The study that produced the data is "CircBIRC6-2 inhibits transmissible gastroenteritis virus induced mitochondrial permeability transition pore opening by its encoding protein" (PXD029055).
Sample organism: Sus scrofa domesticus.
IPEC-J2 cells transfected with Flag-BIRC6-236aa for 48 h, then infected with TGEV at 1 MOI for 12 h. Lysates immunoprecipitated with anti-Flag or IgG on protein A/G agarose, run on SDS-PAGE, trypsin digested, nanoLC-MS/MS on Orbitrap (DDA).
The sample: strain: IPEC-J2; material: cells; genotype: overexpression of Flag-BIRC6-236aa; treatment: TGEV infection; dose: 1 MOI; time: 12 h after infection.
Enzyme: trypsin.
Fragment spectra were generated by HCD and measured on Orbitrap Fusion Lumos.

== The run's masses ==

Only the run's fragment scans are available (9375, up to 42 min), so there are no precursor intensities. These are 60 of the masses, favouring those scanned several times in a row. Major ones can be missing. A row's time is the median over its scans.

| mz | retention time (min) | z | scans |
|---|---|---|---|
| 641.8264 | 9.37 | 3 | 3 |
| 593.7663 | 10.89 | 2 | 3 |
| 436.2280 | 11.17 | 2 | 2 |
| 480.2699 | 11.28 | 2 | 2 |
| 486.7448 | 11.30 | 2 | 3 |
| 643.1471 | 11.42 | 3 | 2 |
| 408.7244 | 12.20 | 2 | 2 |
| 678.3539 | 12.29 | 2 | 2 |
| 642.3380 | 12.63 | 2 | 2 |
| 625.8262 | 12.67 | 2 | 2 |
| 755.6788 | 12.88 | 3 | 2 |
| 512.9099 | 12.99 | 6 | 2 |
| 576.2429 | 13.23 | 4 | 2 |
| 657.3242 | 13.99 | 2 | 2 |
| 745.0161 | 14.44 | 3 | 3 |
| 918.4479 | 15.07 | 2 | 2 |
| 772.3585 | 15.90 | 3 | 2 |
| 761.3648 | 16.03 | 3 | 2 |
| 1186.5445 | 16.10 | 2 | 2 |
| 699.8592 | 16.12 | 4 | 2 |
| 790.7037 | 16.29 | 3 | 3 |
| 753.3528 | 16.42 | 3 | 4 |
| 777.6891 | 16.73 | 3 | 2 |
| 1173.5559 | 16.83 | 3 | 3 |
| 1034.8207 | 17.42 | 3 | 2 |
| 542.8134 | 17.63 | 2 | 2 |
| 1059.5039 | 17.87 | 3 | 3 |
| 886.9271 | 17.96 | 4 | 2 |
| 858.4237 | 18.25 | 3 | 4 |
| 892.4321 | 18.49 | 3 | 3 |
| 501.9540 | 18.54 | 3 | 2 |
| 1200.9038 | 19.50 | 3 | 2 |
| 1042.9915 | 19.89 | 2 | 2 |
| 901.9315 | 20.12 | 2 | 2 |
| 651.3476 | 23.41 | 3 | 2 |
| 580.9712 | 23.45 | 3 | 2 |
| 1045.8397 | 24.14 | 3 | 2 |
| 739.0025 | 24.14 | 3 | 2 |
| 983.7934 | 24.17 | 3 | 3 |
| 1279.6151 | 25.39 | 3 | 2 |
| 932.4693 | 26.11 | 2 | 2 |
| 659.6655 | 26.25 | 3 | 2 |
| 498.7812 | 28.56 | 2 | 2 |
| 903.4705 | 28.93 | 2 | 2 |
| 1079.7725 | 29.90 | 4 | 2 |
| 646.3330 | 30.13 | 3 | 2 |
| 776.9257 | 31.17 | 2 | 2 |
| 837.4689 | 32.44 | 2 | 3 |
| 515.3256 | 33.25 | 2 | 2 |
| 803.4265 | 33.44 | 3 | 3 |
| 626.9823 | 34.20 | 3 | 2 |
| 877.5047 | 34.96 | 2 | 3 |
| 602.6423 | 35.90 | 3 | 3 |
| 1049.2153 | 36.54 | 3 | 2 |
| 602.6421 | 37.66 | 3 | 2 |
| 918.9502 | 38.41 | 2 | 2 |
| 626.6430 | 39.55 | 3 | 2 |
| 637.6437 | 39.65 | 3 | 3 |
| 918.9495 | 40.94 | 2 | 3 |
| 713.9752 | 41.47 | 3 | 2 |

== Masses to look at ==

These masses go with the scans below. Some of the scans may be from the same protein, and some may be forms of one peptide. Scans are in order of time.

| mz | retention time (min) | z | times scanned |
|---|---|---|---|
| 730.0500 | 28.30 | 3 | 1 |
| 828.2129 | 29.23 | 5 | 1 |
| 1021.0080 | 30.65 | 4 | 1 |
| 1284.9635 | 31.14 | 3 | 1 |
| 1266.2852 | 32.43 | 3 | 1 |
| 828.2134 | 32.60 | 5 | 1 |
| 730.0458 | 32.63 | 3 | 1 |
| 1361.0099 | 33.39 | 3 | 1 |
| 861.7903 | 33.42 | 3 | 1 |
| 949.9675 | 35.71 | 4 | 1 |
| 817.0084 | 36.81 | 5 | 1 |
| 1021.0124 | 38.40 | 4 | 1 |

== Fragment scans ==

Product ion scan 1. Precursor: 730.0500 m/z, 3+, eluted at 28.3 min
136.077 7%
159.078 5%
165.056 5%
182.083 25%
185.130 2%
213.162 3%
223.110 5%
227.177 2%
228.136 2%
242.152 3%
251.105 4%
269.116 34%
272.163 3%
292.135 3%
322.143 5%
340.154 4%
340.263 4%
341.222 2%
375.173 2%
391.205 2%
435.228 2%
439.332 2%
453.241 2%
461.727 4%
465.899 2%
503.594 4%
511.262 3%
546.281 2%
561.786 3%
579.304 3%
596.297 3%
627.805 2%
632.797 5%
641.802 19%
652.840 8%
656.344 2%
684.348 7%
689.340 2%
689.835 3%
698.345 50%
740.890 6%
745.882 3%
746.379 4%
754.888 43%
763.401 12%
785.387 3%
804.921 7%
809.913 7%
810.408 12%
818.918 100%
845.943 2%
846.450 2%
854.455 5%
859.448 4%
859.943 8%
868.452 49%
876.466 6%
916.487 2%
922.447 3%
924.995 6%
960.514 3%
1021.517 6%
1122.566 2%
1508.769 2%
Proposed sequence: QRLEEEHVTC(+57.02)LLQVLASY (almost certain)
Source protein: Dual E2 ubiquitin-conjugating enzyme/E3 ubiquitin-protein ligase BIRC6 (A0A4X1TAP8)
Identified fragments:
* 182.083 = y1
* 269.116 = y2
* 340.154 = y3
* 453.241 = y4
* 656.344 = b5
* 785.387 = b6
* 922.447 = b7
* 461.727 = b7(2+)
* 1021.517 = b8
* 511.262 = b8(2+)
* 1122.566 = b9
* 561.786 = b9(2+)
* 641.802 = b10(2+)
* 698.345 = b11(2+)
* 1508.769 = b12
* 754.888 = b12(2+)
* 818.918 = b13(2+)
* 868.452 = b14(2+)
* 924.995 = b15(2+)
* 960.514 = b16(2+)
* 251.105 = y2-H2O
* 322.143 = y3-H2O
* 435.228 = y4-H2O
* 632.797 = b10-H2O(2+)
* 689.340 = b11-H2O(2+)
* 689.835 = b11-NH3(2+)
* 745.882 = b12-H2O(2+)
* 746.379 = b12-NH3(2+)
* 809.913 = b13-H2O(2+)
* 810.408 = b13-NH3(2+)
* 859.448 = b14-H2O(2+)
* 859.943 = b14-NH3(2+)
* 916.487 = b15-NH3(2+)
* 159.078 = int AS
* 185.130 = int LA
* 213.162 = int VL
* 227.177 = int LL
* 228.136 = int QV
* 242.152 = int LQ
* 272.163 = int LAS
* 341.222 = int LQV
* 375.173 = int TC(+57.02)L
* 136.077 = imm(Y)

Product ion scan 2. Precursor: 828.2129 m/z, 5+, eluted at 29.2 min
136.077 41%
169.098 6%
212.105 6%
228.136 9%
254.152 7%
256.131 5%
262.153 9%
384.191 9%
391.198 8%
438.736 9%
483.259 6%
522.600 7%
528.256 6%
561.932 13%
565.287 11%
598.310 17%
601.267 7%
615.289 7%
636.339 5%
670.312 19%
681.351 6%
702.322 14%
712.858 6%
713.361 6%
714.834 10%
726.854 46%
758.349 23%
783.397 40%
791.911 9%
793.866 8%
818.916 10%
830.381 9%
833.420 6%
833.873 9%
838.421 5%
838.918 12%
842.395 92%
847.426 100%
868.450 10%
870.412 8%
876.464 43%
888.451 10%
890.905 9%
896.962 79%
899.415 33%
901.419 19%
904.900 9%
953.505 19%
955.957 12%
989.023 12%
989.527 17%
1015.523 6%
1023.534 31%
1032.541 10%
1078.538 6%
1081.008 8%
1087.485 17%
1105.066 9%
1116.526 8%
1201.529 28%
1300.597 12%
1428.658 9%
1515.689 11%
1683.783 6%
Proposed sequence: (+57.02)-QRLEEEHVTC(+57.02)LLQVLASYINPASGAVNGEAQSSHESR (less likely); or QRLEEEH(+57.02)VTC(+57.02)LLQVLASYINPASGAVNGEAQSSHESR (less likely); or QRLE(+57.02)EEHVTC(+57.02)LLQVLASYINPASGAVNGEAQSSHESR (less likely); or QRLEE(+57.02)EHVTC(+57.02)LLQVLASYINPASGAVNGEAQSSHESR (less likely)
Source protein: Dual E2 ubiquitin-conjugating enzyme/E3 ubiquitin-protein ligase BIRC6 (A0A4X1TAP8), if the peptide is right
Identified fragments under the best match:
* 262.153 = y2
* 391.198 = y3
* 528.256 = y4
* 615.289 = y5
* 702.322 = y6
* 830.381 = y7
* 901.419 = y8
* 1087.485 = y10
* 1201.529 = y11
* 601.267 = y11(2+)
* 1300.597 = y12
* 1428.658 = y14
* 714.834 = y14(2+)
* 1515.689 = y15
* 758.349 = y15(2+)
* 793.866 = y16(2+)
* 1683.783 = y17
* 561.932 = y17(3+)
* 899.415 = y18(2+)
* 955.957 = y19(2+)
* 1081.008 = y21(2+)
* 1116.526 = y22(2+)
* 713.361 = b5
* 1078.538 = b8
* 670.312 = b10(2+)
* 726.854 = b11(2+)
* 783.397 = b12(2+)
* 522.600 = b12(3+)
* 847.426 = b13(2+)
* 565.287 = b13(3+)
* 896.962 = b14(2+)
* 598.310 = b14(3+)
* 953.505 = b15(2+)
* 989.023 = b16(2+)
* 1032.541 = b17(2+)
* 833.873 = y17-NH3(2+)
* 890.905 = y18-NH3(2+)
* 838.421 = b13-H2O(2+)
* 838.918 = b13-NH3(2+)
* 888.451 = b14-NH3(2+)
* 1023.534 = b17-H2O(2+)
* 1105.066 = b18-H2O(2+)
* 169.098 = int PA
* 212.105 = int NP
* 228.136 = int QV
* 256.131 = int PAS
* 384.191 = int PASGA
* 483.259 = int PASGAV
* 136.077 = imm(Y)
* 989.527 = b16(2+) 13C

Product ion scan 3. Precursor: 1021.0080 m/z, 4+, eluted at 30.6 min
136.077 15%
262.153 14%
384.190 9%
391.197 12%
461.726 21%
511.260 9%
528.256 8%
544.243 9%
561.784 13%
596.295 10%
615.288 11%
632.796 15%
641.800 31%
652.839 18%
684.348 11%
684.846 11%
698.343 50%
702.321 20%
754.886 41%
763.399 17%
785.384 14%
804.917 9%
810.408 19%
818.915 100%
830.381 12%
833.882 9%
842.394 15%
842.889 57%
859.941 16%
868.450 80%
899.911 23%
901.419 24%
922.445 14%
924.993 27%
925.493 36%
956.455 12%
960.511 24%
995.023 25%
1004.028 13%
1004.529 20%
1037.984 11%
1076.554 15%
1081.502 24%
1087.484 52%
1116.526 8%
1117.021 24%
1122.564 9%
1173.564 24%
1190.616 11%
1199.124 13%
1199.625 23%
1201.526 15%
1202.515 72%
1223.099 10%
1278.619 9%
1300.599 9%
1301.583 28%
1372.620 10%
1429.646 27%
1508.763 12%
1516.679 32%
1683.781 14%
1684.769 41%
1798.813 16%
Relative to scan 1, the neutral mass is about 1892.87 Da heavier. Recurring here: scan 1's b10(2+), b11(2+), b12, b12(2+), b13(2+), b14(2+), b15(2+) and b16(2+).
Proposed sequence: QRLEEEHVTC(+57.02)LLQVLASYINPASGAVN(+0.98)GEAQSSHESR (almost certain)
Source protein: Dual E2 ubiquitin-conjugating enzyme/E3 ubiquitin-protein ligase BIRC6 (A0A4X1TAP8)
Identified fragments:
* 262.153 = y2
* 391.197 = y3
* 528.256 = y4
* 615.288 = y5
* 702.321 = y6
* 830.381 = y7
* 901.419 = y8
* 1087.484 = y10
* 544.243 = y10(2+)
* 1202.515 = y11
* 1301.583 = y12
* 1372.620 = y13
* 1429.646 = y14
* 1516.679 = y15
* 1684.769 = y17
* 842.889 = y17(2+)
* 1798.813 = y18
* 899.911 = y18(2+)
* 956.455 = y19(2+)
* 1037.984 = y20(2+)
* 1081.502 = y21(2+)
* 1117.021 = y22(2+)
* 1173.564 = y23(2+)
* 1223.099 = y24(2+)
* 785.384 = b6
* 922.445 = b7
* 461.726 = b7(2+)
* 511.260 = b8(2+)
* 1122.564 = b9
* 561.784 = b9(2+)
* 641.800 = b10(2+)
* 698.343 = b11(2+)
* 1508.763 = b12
* 754.886 = b12(2+)
* 818.915 = b13(2+)
* 868.450 = b14(2+)
* 924.993 = b15(2+)
* 960.511 = b16(2+)
* 1004.028 = b17(2+)
* 1199.124 = b20(2+)
* 833.882 = y17-H2O(2+)
* 1278.619 = y25-NH3(2+)
* 384.190 = b6-H2O(2+)
* 632.796 = b10-H2O(2+)
* 810.408 = b13-NH3(2+)
* 859.941 = b14-NH3(2+)
* 995.023 = b17-H2O(2+)
* 1076.554 = b18-H2O(2+)
* 1190.616 = b20-NH3(2+)
* 136.077 = imm(Y)
* 925.493 = b15(2+) 13C
* 1004.529 = b17(2+) 13C
* 1199.625 = b20(2+) 13C

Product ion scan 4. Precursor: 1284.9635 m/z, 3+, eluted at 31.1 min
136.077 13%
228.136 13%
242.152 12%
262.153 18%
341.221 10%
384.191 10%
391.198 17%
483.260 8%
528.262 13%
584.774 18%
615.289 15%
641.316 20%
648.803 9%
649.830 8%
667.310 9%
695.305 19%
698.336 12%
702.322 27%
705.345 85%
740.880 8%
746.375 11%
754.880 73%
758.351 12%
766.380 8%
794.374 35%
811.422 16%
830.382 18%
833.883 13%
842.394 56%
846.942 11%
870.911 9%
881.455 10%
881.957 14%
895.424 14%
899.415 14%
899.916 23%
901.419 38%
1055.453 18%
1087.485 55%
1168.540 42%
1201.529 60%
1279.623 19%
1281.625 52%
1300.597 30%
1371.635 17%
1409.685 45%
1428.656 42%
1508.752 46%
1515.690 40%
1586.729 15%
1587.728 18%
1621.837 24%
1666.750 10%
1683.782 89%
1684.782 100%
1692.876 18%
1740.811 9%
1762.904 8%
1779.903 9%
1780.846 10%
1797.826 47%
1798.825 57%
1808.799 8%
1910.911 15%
Proposed sequence: LEEEH(+57.02)VTC(+57.02)LLQVLASYINPASGAVNGEAQSSHESR (less likely); or LEE(+57.02)EHVTC(+57.02)LLQVLASYINPASGAVNGEAQSSHESR (less likely); or LE(+57.02)EEHVTC(+57.02)LLQVLASYINPASGAVNGEAQSSHESR (less likely); or LEEE(+57.02)HVTC(+57.02)LLQVLASYINPASGAVNGEAQSSHESR (less likely)
Source protein: Dual E2 ubiquitin-conjugating enzyme/E3 ubiquitin-protein ligase BIRC6 (A0A4X1TAP8), if the peptide is right
Identified fragments under the best match:
* 262.153 = y2
* 391.198 = y3
* 528.262 = y4
* 615.289 = y5
* 702.322 = y6
* 830.382 = y7
* 901.419 = y8
* 1087.485 = y10
* 1201.529 = y11
* 1300.597 = y12
* 1371.635 = y13
* 1428.656 = y14
* 1515.690 = y15
* 758.351 = y15(2+)
* 1586.729 = y16
* 1683.782 = y17
* 842.394 = y17(2+)
* 1797.826 = y18
* 899.415 = y18(2+)
* 1910.911 = y19
* 695.305 = b5
* 794.374 = b6
* 895.424 = b7
* 1055.453 = b8
* 1168.540 = b9
* 584.774 = b9(2+)
* 1281.625 = b10
* 641.316 = b10(2+)
* 1409.685 = b11
* 705.345 = b11(2+)
* 1508.752 = b12
* 754.880 = b12(2+)
* 1621.837 = b13
* 811.422 = b13(2+)
* 1692.876 = b14
* 846.942 = b14(2+)
* 1779.903 = b15
* 1666.750 = y17-NH3
* 833.883 = y17-NH3(2+)
* 881.455 = b15-H2O(2+)
* 667.310 = a5
* 766.380 = a6
* 228.136 = int QV
* 242.152 = int LQ
* 341.221 = int LQV
* 384.191 = int PASGA
* 483.260 = int PASGAV
* 136.077 = imm(Y)
* 881.957 = b15-H2O(2+) 13C
* 899.916 = y18(2+) 13C
* 1587.728 = y16 13C
* 1684.782 = y17 13C
* 1798.825 = y18 13C

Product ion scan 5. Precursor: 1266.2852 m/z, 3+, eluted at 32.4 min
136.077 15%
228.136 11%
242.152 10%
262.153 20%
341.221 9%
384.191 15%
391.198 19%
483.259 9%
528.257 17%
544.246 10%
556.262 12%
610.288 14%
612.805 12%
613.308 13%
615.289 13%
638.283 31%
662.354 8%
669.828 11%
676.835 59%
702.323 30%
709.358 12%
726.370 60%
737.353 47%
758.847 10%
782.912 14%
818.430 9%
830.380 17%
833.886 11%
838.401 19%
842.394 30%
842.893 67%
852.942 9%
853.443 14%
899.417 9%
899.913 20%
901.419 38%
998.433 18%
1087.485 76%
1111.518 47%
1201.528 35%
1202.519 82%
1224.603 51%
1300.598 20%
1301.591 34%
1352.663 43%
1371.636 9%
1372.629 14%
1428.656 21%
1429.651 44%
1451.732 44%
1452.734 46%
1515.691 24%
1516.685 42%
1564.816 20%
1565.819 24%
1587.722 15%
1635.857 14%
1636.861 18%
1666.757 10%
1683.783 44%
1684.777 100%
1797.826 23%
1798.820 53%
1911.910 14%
Proposed sequence: LEEEHVTC(+57.02)LLQVLASYIN(+0.98)PASGAVNGEAQSSHESR (about even); or LEEEHVTC(+57.02)LLQVLASYINPASGAVN(+0.98)GEAQSSHESR (less likely); or LEEEHVTC(+57.02)LLQVLASYINPASGAVNGEAQSSHESR selected as M+1 (less likely)
Source protein: Dual E2 ubiquitin-conjugating enzyme/E3 ubiquitin-protein ligase BIRC6 (A0A4X1TAP8), if the peptide is right
Identified fragments under the best match:
* 262.153 = y2
* 391.198 = y3
* 528.257 = y4
* 615.289 = y5
* 702.323 = y6
* 830.380 = y7
* 901.419 = y8
* 1087.485 = y10
* 544.246 = y10(2+)
* 1201.528 = y11
* 1300.598 = y12
* 1371.636 = y13
* 1428.656 = y14
* 1515.691 = y15
* 1683.783 = y17
* 842.394 = y17(2+)
* 1798.820 = y18
* 899.913 = y18(2+)
* 1911.910 = y19
* 638.283 = b5
* 737.353 = b6
* 838.401 = b7
* 998.433 = b8
* 1111.518 = b9
* 556.262 = b9(2+)
* 1224.603 = b10
* 612.805 = b10(2+)
* 1352.663 = b11
* 676.835 = b11(2+)
* 1451.732 = b12
* 726.370 = b12(2+)
* 1564.816 = b13
* 782.912 = b13(2+)
* 1635.857 = b14
* 818.430 = b14(2+)
* 1666.757 = y17-NH3
* 833.886 = y17-NH3(2+)
* 852.942 = b15-H2O(2+)
* 610.288 = a5
* 709.358 = a6
* 228.136 = int QV
* 242.152 = int LQ
* 341.221 = int LQV
* 384.191 = int PASGA
* 483.259 = int PASGAV
* 136.077 = imm(Y)
* 613.308 = b10(2+) 13C
* 853.443 = b15-H2O(2+) 13C
* 1372.629 = y13 13C
* 1452.734 = b12 13C
* 1516.685 = y15 13C
* 1565.819 = b13 13C
* 1636.861 = b14 13C

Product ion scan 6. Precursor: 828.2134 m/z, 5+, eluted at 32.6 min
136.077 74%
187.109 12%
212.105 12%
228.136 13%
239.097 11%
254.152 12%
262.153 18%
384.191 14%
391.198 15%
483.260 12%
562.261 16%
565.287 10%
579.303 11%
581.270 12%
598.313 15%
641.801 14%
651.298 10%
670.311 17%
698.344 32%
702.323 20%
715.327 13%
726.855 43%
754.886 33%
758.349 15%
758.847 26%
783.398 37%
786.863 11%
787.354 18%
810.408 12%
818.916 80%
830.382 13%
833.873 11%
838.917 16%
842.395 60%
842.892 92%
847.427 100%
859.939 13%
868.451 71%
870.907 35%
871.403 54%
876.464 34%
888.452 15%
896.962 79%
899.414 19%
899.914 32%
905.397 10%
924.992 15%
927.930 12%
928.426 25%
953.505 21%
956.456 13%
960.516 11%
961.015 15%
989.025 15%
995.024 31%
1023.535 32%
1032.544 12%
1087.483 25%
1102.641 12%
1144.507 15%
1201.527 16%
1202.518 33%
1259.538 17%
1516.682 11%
Relative to scan 3, this peptide measures about 56.03 Da heavier. Recurring here: scan 3's y2, y3, y6, y7 and y10.
Proposed sequence: QRLEEEH(+57.02)VTC(+57.02)LLQVLASYINPASGAVNGEAQSSHESR (about even)
Source protein: Dual E2 ubiquitin-conjugating enzyme/E3 ubiquitin-protein ligase BIRC6 (A0A4X1TAP8), if the peptide is right
Identified fragments:
* 262.153 = y2
* 391.198 = y3
* 702.323 = y6
* 830.382 = y7
* 1087.483 = y10
* 1201.527 = y11
* 758.349 = y15(2+)
* 842.395 = y17(2+)
* 899.414 = y18(2+)
* 670.311 = b10(2+)
* 726.855 = b11(2+)
* 783.398 = b12(2+)
* 847.427 = b13(2+)
* 565.287 = b13(3+)
* 896.962 = b14(2+)
* 598.313 = b14(3+)
* 953.505 = b15(2+)
* 989.025 = b16(2+)
* 1032.544 = b17(2+)
* 641.801 = y12-H2O(2+)
* 833.873 = y17-NH3(2+)
* 384.191 = b6-H2O(2+)
* 838.917 = b13-NH3(2+)
* 888.452 = b14-NH3(2+)
* 1023.535 = b17-H2O(2+)
* 212.105 = int NP
* 228.136 = int QV
* 483.260 = int PASGAV
* 136.077 = imm(Y)
* 758.847 = y15(2+) 13C
* 842.892 = y17(2+) 13C
* 899.914 = y18(2+) 13C

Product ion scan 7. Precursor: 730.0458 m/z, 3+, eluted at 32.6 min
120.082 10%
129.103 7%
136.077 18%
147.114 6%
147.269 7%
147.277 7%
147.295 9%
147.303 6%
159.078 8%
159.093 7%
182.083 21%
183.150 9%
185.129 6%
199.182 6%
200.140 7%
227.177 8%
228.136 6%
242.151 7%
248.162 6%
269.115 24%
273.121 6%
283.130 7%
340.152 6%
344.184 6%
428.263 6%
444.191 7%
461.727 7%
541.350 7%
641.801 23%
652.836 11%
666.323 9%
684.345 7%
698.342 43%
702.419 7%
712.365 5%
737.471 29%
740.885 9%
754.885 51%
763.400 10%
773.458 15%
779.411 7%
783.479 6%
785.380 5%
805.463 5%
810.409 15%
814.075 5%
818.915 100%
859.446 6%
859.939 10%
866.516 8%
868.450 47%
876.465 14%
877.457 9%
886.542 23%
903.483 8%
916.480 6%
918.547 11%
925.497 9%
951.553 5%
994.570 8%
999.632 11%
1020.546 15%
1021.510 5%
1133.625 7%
The same precursor as scan 1, but 4 min later. The peaks in common include scan 1's b10(2+), b11(2+), b12(2+), b13(2+), b14(2+), y1, y2 and y3.
Proposed sequence: QRLEEEHVTC(+57.02)LLQVLASY (almost certain)
Source protein: Dual E2 ubiquitin-conjugating enzyme/E3 ubiquitin-protein ligase BIRC6 (A0A4X1TAP8)
Identified fragments:
* 182.083 = y1
* 269.115 = y2
* 340.152 = y3
* 785.380 = b6
* 461.727 = b7(2+)
* 1021.510 = b8
* 641.801 = b10(2+)
* 698.342 = b11(2+)
* 754.885 = b12(2+)
* 818.915 = b13(2+)
* 868.450 = b14(2+)
* 859.446 = b14-H2O(2+)
* 859.939 = b14-NH3(2+)
* 916.480 = b15-NH3(2+)
* 159.078 = int AS
* 185.129 = int LA
* 199.182 = int LL-CO
* 200.140 = int QV-CO
* 227.177 = int LL
* 228.136 = int QV
* 242.151 = int LQ
* 136.077 = imm(Y)

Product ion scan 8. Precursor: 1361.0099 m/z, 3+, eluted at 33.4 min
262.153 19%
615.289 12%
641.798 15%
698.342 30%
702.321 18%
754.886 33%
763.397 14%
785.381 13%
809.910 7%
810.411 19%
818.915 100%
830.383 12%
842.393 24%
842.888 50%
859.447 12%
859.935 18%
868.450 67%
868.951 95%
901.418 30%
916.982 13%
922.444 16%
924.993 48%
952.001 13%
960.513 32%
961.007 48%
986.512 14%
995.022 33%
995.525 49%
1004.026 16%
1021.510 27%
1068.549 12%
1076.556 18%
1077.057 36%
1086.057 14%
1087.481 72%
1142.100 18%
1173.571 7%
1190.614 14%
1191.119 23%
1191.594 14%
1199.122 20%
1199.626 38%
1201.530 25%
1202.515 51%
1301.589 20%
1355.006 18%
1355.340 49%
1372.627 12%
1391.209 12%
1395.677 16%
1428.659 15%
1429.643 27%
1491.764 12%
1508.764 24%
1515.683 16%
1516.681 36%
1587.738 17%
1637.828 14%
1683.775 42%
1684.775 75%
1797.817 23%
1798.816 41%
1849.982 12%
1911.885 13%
The same neutral mass as scan 3, in a different charge state, but 3 min later. The peaks in common include that scan's y12, y13, y14, y15, y17, y17(2+), y18 and y23(2+).
Proposed sequence: QRLEEEHVTC(+57.02)LLQVLASYINPASGAVN(+0.98)GEAQSSHESR (highly likely)
Source protein: Dual E2 ubiquitin-conjugating enzyme/E3 ubiquitin-protein ligase BIRC6 (A0A4X1TAP8)
Identified fragments:
* 262.153 = y2
* 615.289 = y5
* 702.321 = y6
* 830.383 = y7
* 901.418 = y8
* 1087.481 = y10
* 1202.515 = y11
* 1301.589 = y12
* 1372.627 = y13
* 1429.643 = y14
* 1516.681 = y15
* 1684.775 = y17
* 842.888 = y17(2+)
* 1798.816 = y18
* 1911.885 = y19
* 1173.571 = y23(2+)
* 785.381 = b6
* 922.444 = b7
* 1021.510 = b8
* 641.798 = b10(2+)
* 1395.677 = b11
* 698.342 = b11(2+)
* 1508.764 = b12
* 754.886 = b12(2+)
* 818.915 = b13(2+)
* 868.450 = b14(2+)
* 924.993 = b15(2+)
* 960.513 = b16(2+)
* 1004.026 = b17(2+)
* 1142.100 = b19(2+)
* 1199.122 = b20(2+)
* 1391.209 = y27-H2O(2+)
* 809.910 = b13-H2O(2+)
* 810.411 = b13-NH3(2+)
* 859.447 = b14-H2O(2+)
* 859.935 = b14-NH3(2+)
* 952.001 = b16-NH3(2+)
* 995.022 = b17-H2O(2+)
* 995.525 = b17-NH3(2+)
* 1076.556 = b18-H2O(2+)
* 1077.057 = b18-NH3(2+)
* 1190.614 = b20-NH3(2+)
* 1355.006 = precursor-H2O(3+)
* 1355.340 = precursor-NH3(3+)
* 868.951 = b14(2+) 13C
* 961.007 = b16(2+) 13C
* 1191.119 = b20-NH3(2+) 13C
* 1199.626 = b20(2+) 13C

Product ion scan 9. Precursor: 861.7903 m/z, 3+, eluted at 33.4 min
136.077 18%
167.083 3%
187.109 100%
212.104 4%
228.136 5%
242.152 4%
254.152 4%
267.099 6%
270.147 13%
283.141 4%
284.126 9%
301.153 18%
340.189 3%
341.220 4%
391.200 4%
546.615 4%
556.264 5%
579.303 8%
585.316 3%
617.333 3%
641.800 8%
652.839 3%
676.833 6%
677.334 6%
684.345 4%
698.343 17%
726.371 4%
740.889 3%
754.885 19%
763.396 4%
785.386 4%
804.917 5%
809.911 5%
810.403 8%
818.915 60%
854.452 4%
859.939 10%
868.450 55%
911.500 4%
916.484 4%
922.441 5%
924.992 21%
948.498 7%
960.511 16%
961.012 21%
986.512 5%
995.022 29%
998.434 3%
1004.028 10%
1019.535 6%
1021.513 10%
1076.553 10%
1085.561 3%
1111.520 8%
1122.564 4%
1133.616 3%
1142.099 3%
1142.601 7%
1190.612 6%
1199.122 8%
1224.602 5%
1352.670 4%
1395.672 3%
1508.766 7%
Relative to scan 1, this peptide measures about 395.22 Da heavier. Shared peaks include scan 1's b10(2+), b11(2+), b12, b12(2+), b13(2+), b14(2+), b15(2+) and b16(2+).
Proposed sequence: QRLEEEHVTC(+57.02)LLQVLASYINPA (almost certain)
Source protein: Dual E2 ubiquitin-conjugating enzyme/E3 ubiquitin-protein ligase BIRC6 (A0A4X1TAP8)
Identified fragments:
* 187.109 = y2
* 301.153 = y3
* 785.386 = b6
* 922.441 = b7
* 1021.513 = b8
* 1122.564 = b9
* 641.800 = b10(2+)
* 1395.672 = b11
* 698.343 = b11(2+)
* 1508.766 = b12
* 754.885 = b12(2+)
* 818.915 = b13(2+)
* 868.450 = b14(2+)
* 924.992 = b15(2+)
* 960.511 = b16(2+)
* 1004.028 = b17(2+)
* 1085.561 = b18(2+)
* 1142.099 = b19(2+)
* 1199.122 = b20(2+)
* 283.141 = y3-H2O
* 284.126 = y3-NH3
* 809.911 = b13-H2O(2+)
* 810.403 = b13-NH3(2+)
* 859.939 = b14-NH3(2+)
* 916.484 = b15-NH3(2+)
* 995.022 = b17-H2O(2+)
* 1076.553 = b18-H2O(2+)
* 1190.612 = b20-NH3(2+)
* 212.104 = int NP
* 228.136 = int QV
* 242.152 = int LQ
* 341.220 = int LQV
* 391.200 = int YIN
* 136.077 = imm(Y)
* 961.012 = b16(2+) 13C
* 1142.601 = b19(2+) 13C

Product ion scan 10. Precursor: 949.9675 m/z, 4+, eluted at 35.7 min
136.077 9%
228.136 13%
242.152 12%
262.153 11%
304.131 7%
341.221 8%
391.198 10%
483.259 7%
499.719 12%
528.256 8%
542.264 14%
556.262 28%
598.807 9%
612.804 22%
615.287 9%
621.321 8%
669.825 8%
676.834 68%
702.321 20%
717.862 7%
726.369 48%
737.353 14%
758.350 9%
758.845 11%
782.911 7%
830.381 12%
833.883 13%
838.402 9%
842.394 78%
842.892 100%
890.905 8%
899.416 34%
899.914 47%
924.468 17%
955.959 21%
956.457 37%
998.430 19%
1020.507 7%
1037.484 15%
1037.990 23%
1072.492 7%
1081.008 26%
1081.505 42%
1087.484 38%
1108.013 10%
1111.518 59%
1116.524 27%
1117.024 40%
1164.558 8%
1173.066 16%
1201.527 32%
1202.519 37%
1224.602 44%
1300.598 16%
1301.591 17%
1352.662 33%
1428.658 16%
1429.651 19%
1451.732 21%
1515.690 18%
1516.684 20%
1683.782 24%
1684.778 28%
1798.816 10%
Proposed sequence: LEEEHVTC(+57.02)LLQVLASYINPASGAVNGEAQSSHESR selected as M+1 (highly likely)
Source protein: Dual E2 ubiquitin-conjugating enzyme/E3 ubiquitin-protein ligase BIRC6 (A0A4X1TAP8)
Identified fragments:
* 262.153 = y2
* 391.198 = y3
* 528.256 = y4
* 615.287 = y5
* 702.321 = y6
* 830.381 = y7
* 1087.484 = y10
* 1201.527 = y11
* 1300.598 = y12
* 1428.658 = y14
* 1515.690 = y15
* 758.350 = y15(2+)
* 1683.782 = y17
* 842.394 = y17(2+)
* 899.416 = y18(2+)
* 955.959 = y19(2+)
* 1037.484 = y20(2+)
* 1081.008 = y21(2+)
* 1116.524 = y22(2+)
* 1173.066 = y23(2+)
* 1020.507 = y29(3+)
* 737.353 = b6
* 838.402 = b7
* 998.430 = b8
* 499.719 = b8(2+)
* 1111.518 = b9
* 556.262 = b9(2+)
* 1224.602 = b10
* 612.804 = b10(2+)
* 1352.662 = b11
* 676.834 = b11(2+)
* 1451.732 = b12
* 726.369 = b12(2+)
* 782.911 = b13(2+)
* 833.883 = y17-NH3(2+)
* 890.905 = y18-NH3(2+)
* 1072.492 = y21-NH3(2+)
* 1108.013 = y22-NH3(2+)
* 1164.558 = y23-NH3(2+)
* 717.862 = b12-NH3(2+)
* 228.136 = int QV
* 242.152 = int LQ
* 341.221 = int LQV
* 483.259 = int PASGAV
* 136.077 = imm(Y)
* 842.892 = y17(2+) 13C
* 899.914 = y18(2+) 13C
* 956.457 = y19(2+) 13C
* 1037.990 = y20(2+) 13C
* 1081.505 = y21(2+) 13C
* 1117.024 = y22(2+) 13C
* 1301.591 = y12 13C
* 1429.651 = y14 13C
* 1516.684 = y15 13C
* 1684.778 = y17 13C

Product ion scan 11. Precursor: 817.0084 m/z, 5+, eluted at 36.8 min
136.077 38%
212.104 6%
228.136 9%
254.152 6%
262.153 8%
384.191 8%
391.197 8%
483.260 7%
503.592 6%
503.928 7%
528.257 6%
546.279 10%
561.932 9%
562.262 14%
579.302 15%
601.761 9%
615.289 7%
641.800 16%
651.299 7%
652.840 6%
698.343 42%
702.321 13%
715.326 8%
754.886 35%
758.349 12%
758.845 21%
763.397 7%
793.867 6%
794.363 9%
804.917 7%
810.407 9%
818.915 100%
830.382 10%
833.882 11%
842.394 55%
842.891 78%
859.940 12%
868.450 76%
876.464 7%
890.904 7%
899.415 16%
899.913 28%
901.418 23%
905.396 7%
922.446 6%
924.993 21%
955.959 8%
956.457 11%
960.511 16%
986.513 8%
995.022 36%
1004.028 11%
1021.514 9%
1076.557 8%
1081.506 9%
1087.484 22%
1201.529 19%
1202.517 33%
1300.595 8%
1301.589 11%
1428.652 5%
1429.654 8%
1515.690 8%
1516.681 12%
The same neutral mass as scan 8, at another charge, but 3 min later. The peaks in common include that scan's y7, y8, y10, y11, y12, y14, y15 and y17(2+).
Proposed sequence: QRLEEEHVTC(+57.02)LLQVLASYINPASGAVN(+0.98)GEAQSSHESR (about even); or QRLEEEHVTC(+57.02)LLQVLASYINPASGAVNGEAQSSHESR selected as M+1 (less likely); or QRLEEEHVTC(+57.02)LLQVLASYIN(+0.98)PASGAVNGEAQSSHESR (less likely)
Source protein: Dual E2 ubiquitin-conjugating enzyme/E3 ubiquitin-protein ligase BIRC6 (A0A4X1TAP8)
Identified fragments under the best match:
* 262.153 = y2
* 391.197 = y3
* 528.257 = y4
* 615.289 = y5
* 702.321 = y6
* 830.382 = y7
* 901.418 = y8
* 1087.484 = y10
* 1202.517 = y11
* 601.761 = y11(2+)
* 1301.589 = y12
* 651.299 = y12(2+)
* 1429.654 = y14
* 715.326 = y14(2+)
* 1516.681 = y15
* 758.845 = y15(2+)
* 794.363 = y16(2+)
* 842.891 = y17(2+)
* 562.262 = y17(3+)
* 899.913 = y18(2+)
* 956.457 = y19(2+)
* 1081.506 = y21(2+)
* 922.446 = b7
* 1021.514 = b8
* 641.800 = b10(2+)
* 698.343 = b11(2+)
* 754.886 = b12(2+)
* 503.592 = b12(3+)
* 818.915 = b13(2+)
* 546.279 = b13(3+)
* 868.450 = b14(2+)
* 579.302 = b14(3+)
* 924.993 = b15(2+)
* 960.511 = b16(2+)
* 1004.028 = b17(2+)
* 833.882 = y17-H2O(2+)
* 890.904 = y18-H2O(2+)
* 384.191 = b6-H2O(2+)
* 810.407 = b13-NH3(2+)
* 859.940 = b14-NH3(2+)
* 995.022 = b17-H2O(2+)
* 1076.557 = b18-H2O(2+)
* 212.104 = int NP
* 228.136 = int QV
* 483.260 = int PASGAV
* 136.077 = imm(Y)
* 503.928 = b12(3+) 13C

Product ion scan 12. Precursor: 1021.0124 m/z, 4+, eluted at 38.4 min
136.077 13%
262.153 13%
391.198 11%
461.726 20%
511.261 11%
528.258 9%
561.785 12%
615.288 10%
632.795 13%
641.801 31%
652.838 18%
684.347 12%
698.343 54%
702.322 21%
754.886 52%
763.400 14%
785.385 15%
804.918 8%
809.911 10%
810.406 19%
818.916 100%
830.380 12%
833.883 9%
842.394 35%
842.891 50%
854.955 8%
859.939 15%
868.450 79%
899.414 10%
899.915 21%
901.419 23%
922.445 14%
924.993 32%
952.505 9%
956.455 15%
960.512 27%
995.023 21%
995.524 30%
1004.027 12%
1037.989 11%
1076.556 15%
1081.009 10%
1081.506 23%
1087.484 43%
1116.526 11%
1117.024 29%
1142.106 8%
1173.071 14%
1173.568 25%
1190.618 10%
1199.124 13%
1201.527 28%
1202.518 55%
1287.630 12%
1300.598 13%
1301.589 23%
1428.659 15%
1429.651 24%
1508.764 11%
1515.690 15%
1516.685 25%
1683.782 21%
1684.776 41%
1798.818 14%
Proposed sequence: QRLEEEHVTC(+57.02)LLQVLASYINPASGAVNGEAQSSHESR selected as M+1 (more likely than not); or QRLEEEHVTC(+57.02)LLQVLASYINPASGAVN(+0.98)GEAQSSHESR (less likely)
Source protein: Dual E2 ubiquitin-conjugating enzyme/E3 ubiquitin-protein ligase BIRC6 (A0A4X1TAP8)
Identified fragments under the best match:
* 262.153 = y2
* 391.198 = y3
* 528.258 = y4
* 615.288 = y5
* 702.322 = y6
* 830.380 = y7
* 901.419 = y8
* 1087.484 = y10
* 1201.527 = y11
* 1300.598 = y12
* 1428.659 = y14
* 1515.690 = y15
* 1683.782 = y17
* 842.394 = y17(2+)
* 899.414 = y18(2+)
* 1081.009 = y21(2+)
* 1116.526 = y22(2+)
* 1173.071 = y23(2+)
* 785.385 = b6
* 922.445 = b7
* 461.726 = b7(2+)
* 511.261 = b8(2+)
* 561.785 = b9(2+)
* 641.801 = b10(2+)
* 698.343 = b11(2+)
* 1508.764 = b12
* 754.886 = b12(2+)
* 818.916 = b13(2+)
* 868.450 = b14(2+)
* 924.993 = b15(2+)
* 960.512 = b16(2+)
* 1004.027 = b17(2+)
* 1142.106 = b19(2+)
* 1199.124 = b20(2+)
* 833.883 = y17-NH3(2+)
* 632.795 = b10-H2O(2+)
* 809.911 = b13-H2O(2+)
* 810.406 = b13-NH3(2+)
* 859.939 = b14-NH3(2+)
* 995.023 = b17-H2O(2+)
* 995.524 = b17-NH3(2+)
* 1076.556 = b18-H2O(2+)
* 1190.618 = b20-NH3(2+)
* 136.077 = imm(Y)
* 842.891 = y17(2+) 13C
* 899.915 = y18(2+) 13C
* 1081.506 = y21(2+) 13C
* 1117.024 = y22(2+) 13C
* 1173.568 = y23(2+) 13C
* 1429.651 = y14 13C
* 1516.685 = y15 13C
* 1684.776 = y17 13C

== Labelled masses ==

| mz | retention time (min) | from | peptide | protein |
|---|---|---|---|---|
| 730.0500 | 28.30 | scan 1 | QRLEEEHVTC(+57.02)LLQVLASY | Dual E2 ubiquitin-conjugating enzyme/E3 ubiquitin-protein ligase BIRC6 (A0A4X1TAP8) |
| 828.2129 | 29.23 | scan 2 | (+57.02)-QRLEEEHVTC(+57.02)LLQVLASYINPASGAVNGEAQSSHESR (only a guess) | Dual E2 ubiquitin-conjugating enzyme/E3 ubiquitin-protein ligase BIRC6 (A0A4X1TAP8), if the peptide is right |
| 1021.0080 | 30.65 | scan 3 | QRLEEEHVTC(+57.02)LLQVLASYINPASGAVN(+0.98)GEAQSSHESR | Dual E2 ubiquitin-conjugating enzyme/E3 ubiquitin-protein ligase BIRC6 (A0A4X1TAP8) |
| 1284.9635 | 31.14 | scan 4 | LEEEH(+57.02)VTC(+57.02)LLQVLASYINPASGAVNGEAQSSHESR (only a guess) | Dual E2 ubiquitin-conjugating enzyme/E3 ubiquitin-protein ligase BIRC6 (A0A4X1TAP8), if the peptide is right |
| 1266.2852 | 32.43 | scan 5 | LEEEHVTC(+57.02)LLQVLASYIN(+0.98)PASGAVNGEAQSSHESR (only a guess) | Dual E2 ubiquitin-conjugating enzyme/E3 ubiquitin-protein ligase BIRC6 (A0A4X1TAP8), if the peptide is right |
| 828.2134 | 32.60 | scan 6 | QRLEEEH(+57.02)VTC(+57.02)LLQVLASYINPASGAVNGEAQSSHESR (uncertain) | Dual E2 ubiquitin-conjugating enzyme/E3 ubiquitin-protein ligase BIRC6 (A0A4X1TAP8), if the peptide is right |
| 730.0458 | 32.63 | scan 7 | QRLEEEHVTC(+57.02)LLQVLASY | Dual E2 ubiquitin-conjugating enzyme/E3 ubiquitin-protein ligase BIRC6 (A0A4X1TAP8) |
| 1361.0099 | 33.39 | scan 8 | QRLEEEHVTC(+57.02)LLQVLASYINPASGAVN(+0.98)GEAQSSHESR | Dual E2 ubiquitin-conjugating enzyme/E3 ubiquitin-protein ligase BIRC6 (A0A4X1TAP8) |
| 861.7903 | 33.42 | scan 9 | QRLEEEHVTC(+57.02)LLQVLASYINPA | Dual E2 ubiquitin-conjugating enzyme/E3 ubiquitin-protein ligase BIRC6 (A0A4X1TAP8) |
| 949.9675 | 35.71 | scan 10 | LEEEHVTC(+57.02)LLQVLASYINPASGAVNGEAQSSHESR selected as M+1 | Dual E2 ubiquitin-conjugating enzyme/E3 ubiquitin-protein ligase BIRC6 (A0A4X1TAP8) |
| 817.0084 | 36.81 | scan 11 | QRLEEEHVTC(+57.02)LLQVLASYINPASGAVN(+0.98)GEAQSSHESR (modification uncertain) | Dual E2 ubiquitin-conjugating enzyme/E3 ubiquitin-protein ligase BIRC6 (A0A4X1TAP8) |
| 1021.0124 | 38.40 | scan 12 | QRLEEEHVTC(+57.02)LLQVLASYINPASGAVNGEAQSSHESR selected as M+1 (uncertain) | Dual E2 ubiquitin-conjugating enzyme/E3 ubiquitin-protein ligase BIRC6 (A0A4X1TAP8) |

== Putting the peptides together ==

- Scans 1, 3, 7, 8, 9, 10, 11 and 12: 4 peptides of Dual E2 ubiquitin-conjugating enzyme/E3 ubiquitin-protein ligase BIRC6 (A0A4X1TAP8). These scans cover residues 4344-4380 of its 4888 residues. Scans 2, 4, 5 and 6 may belong here too.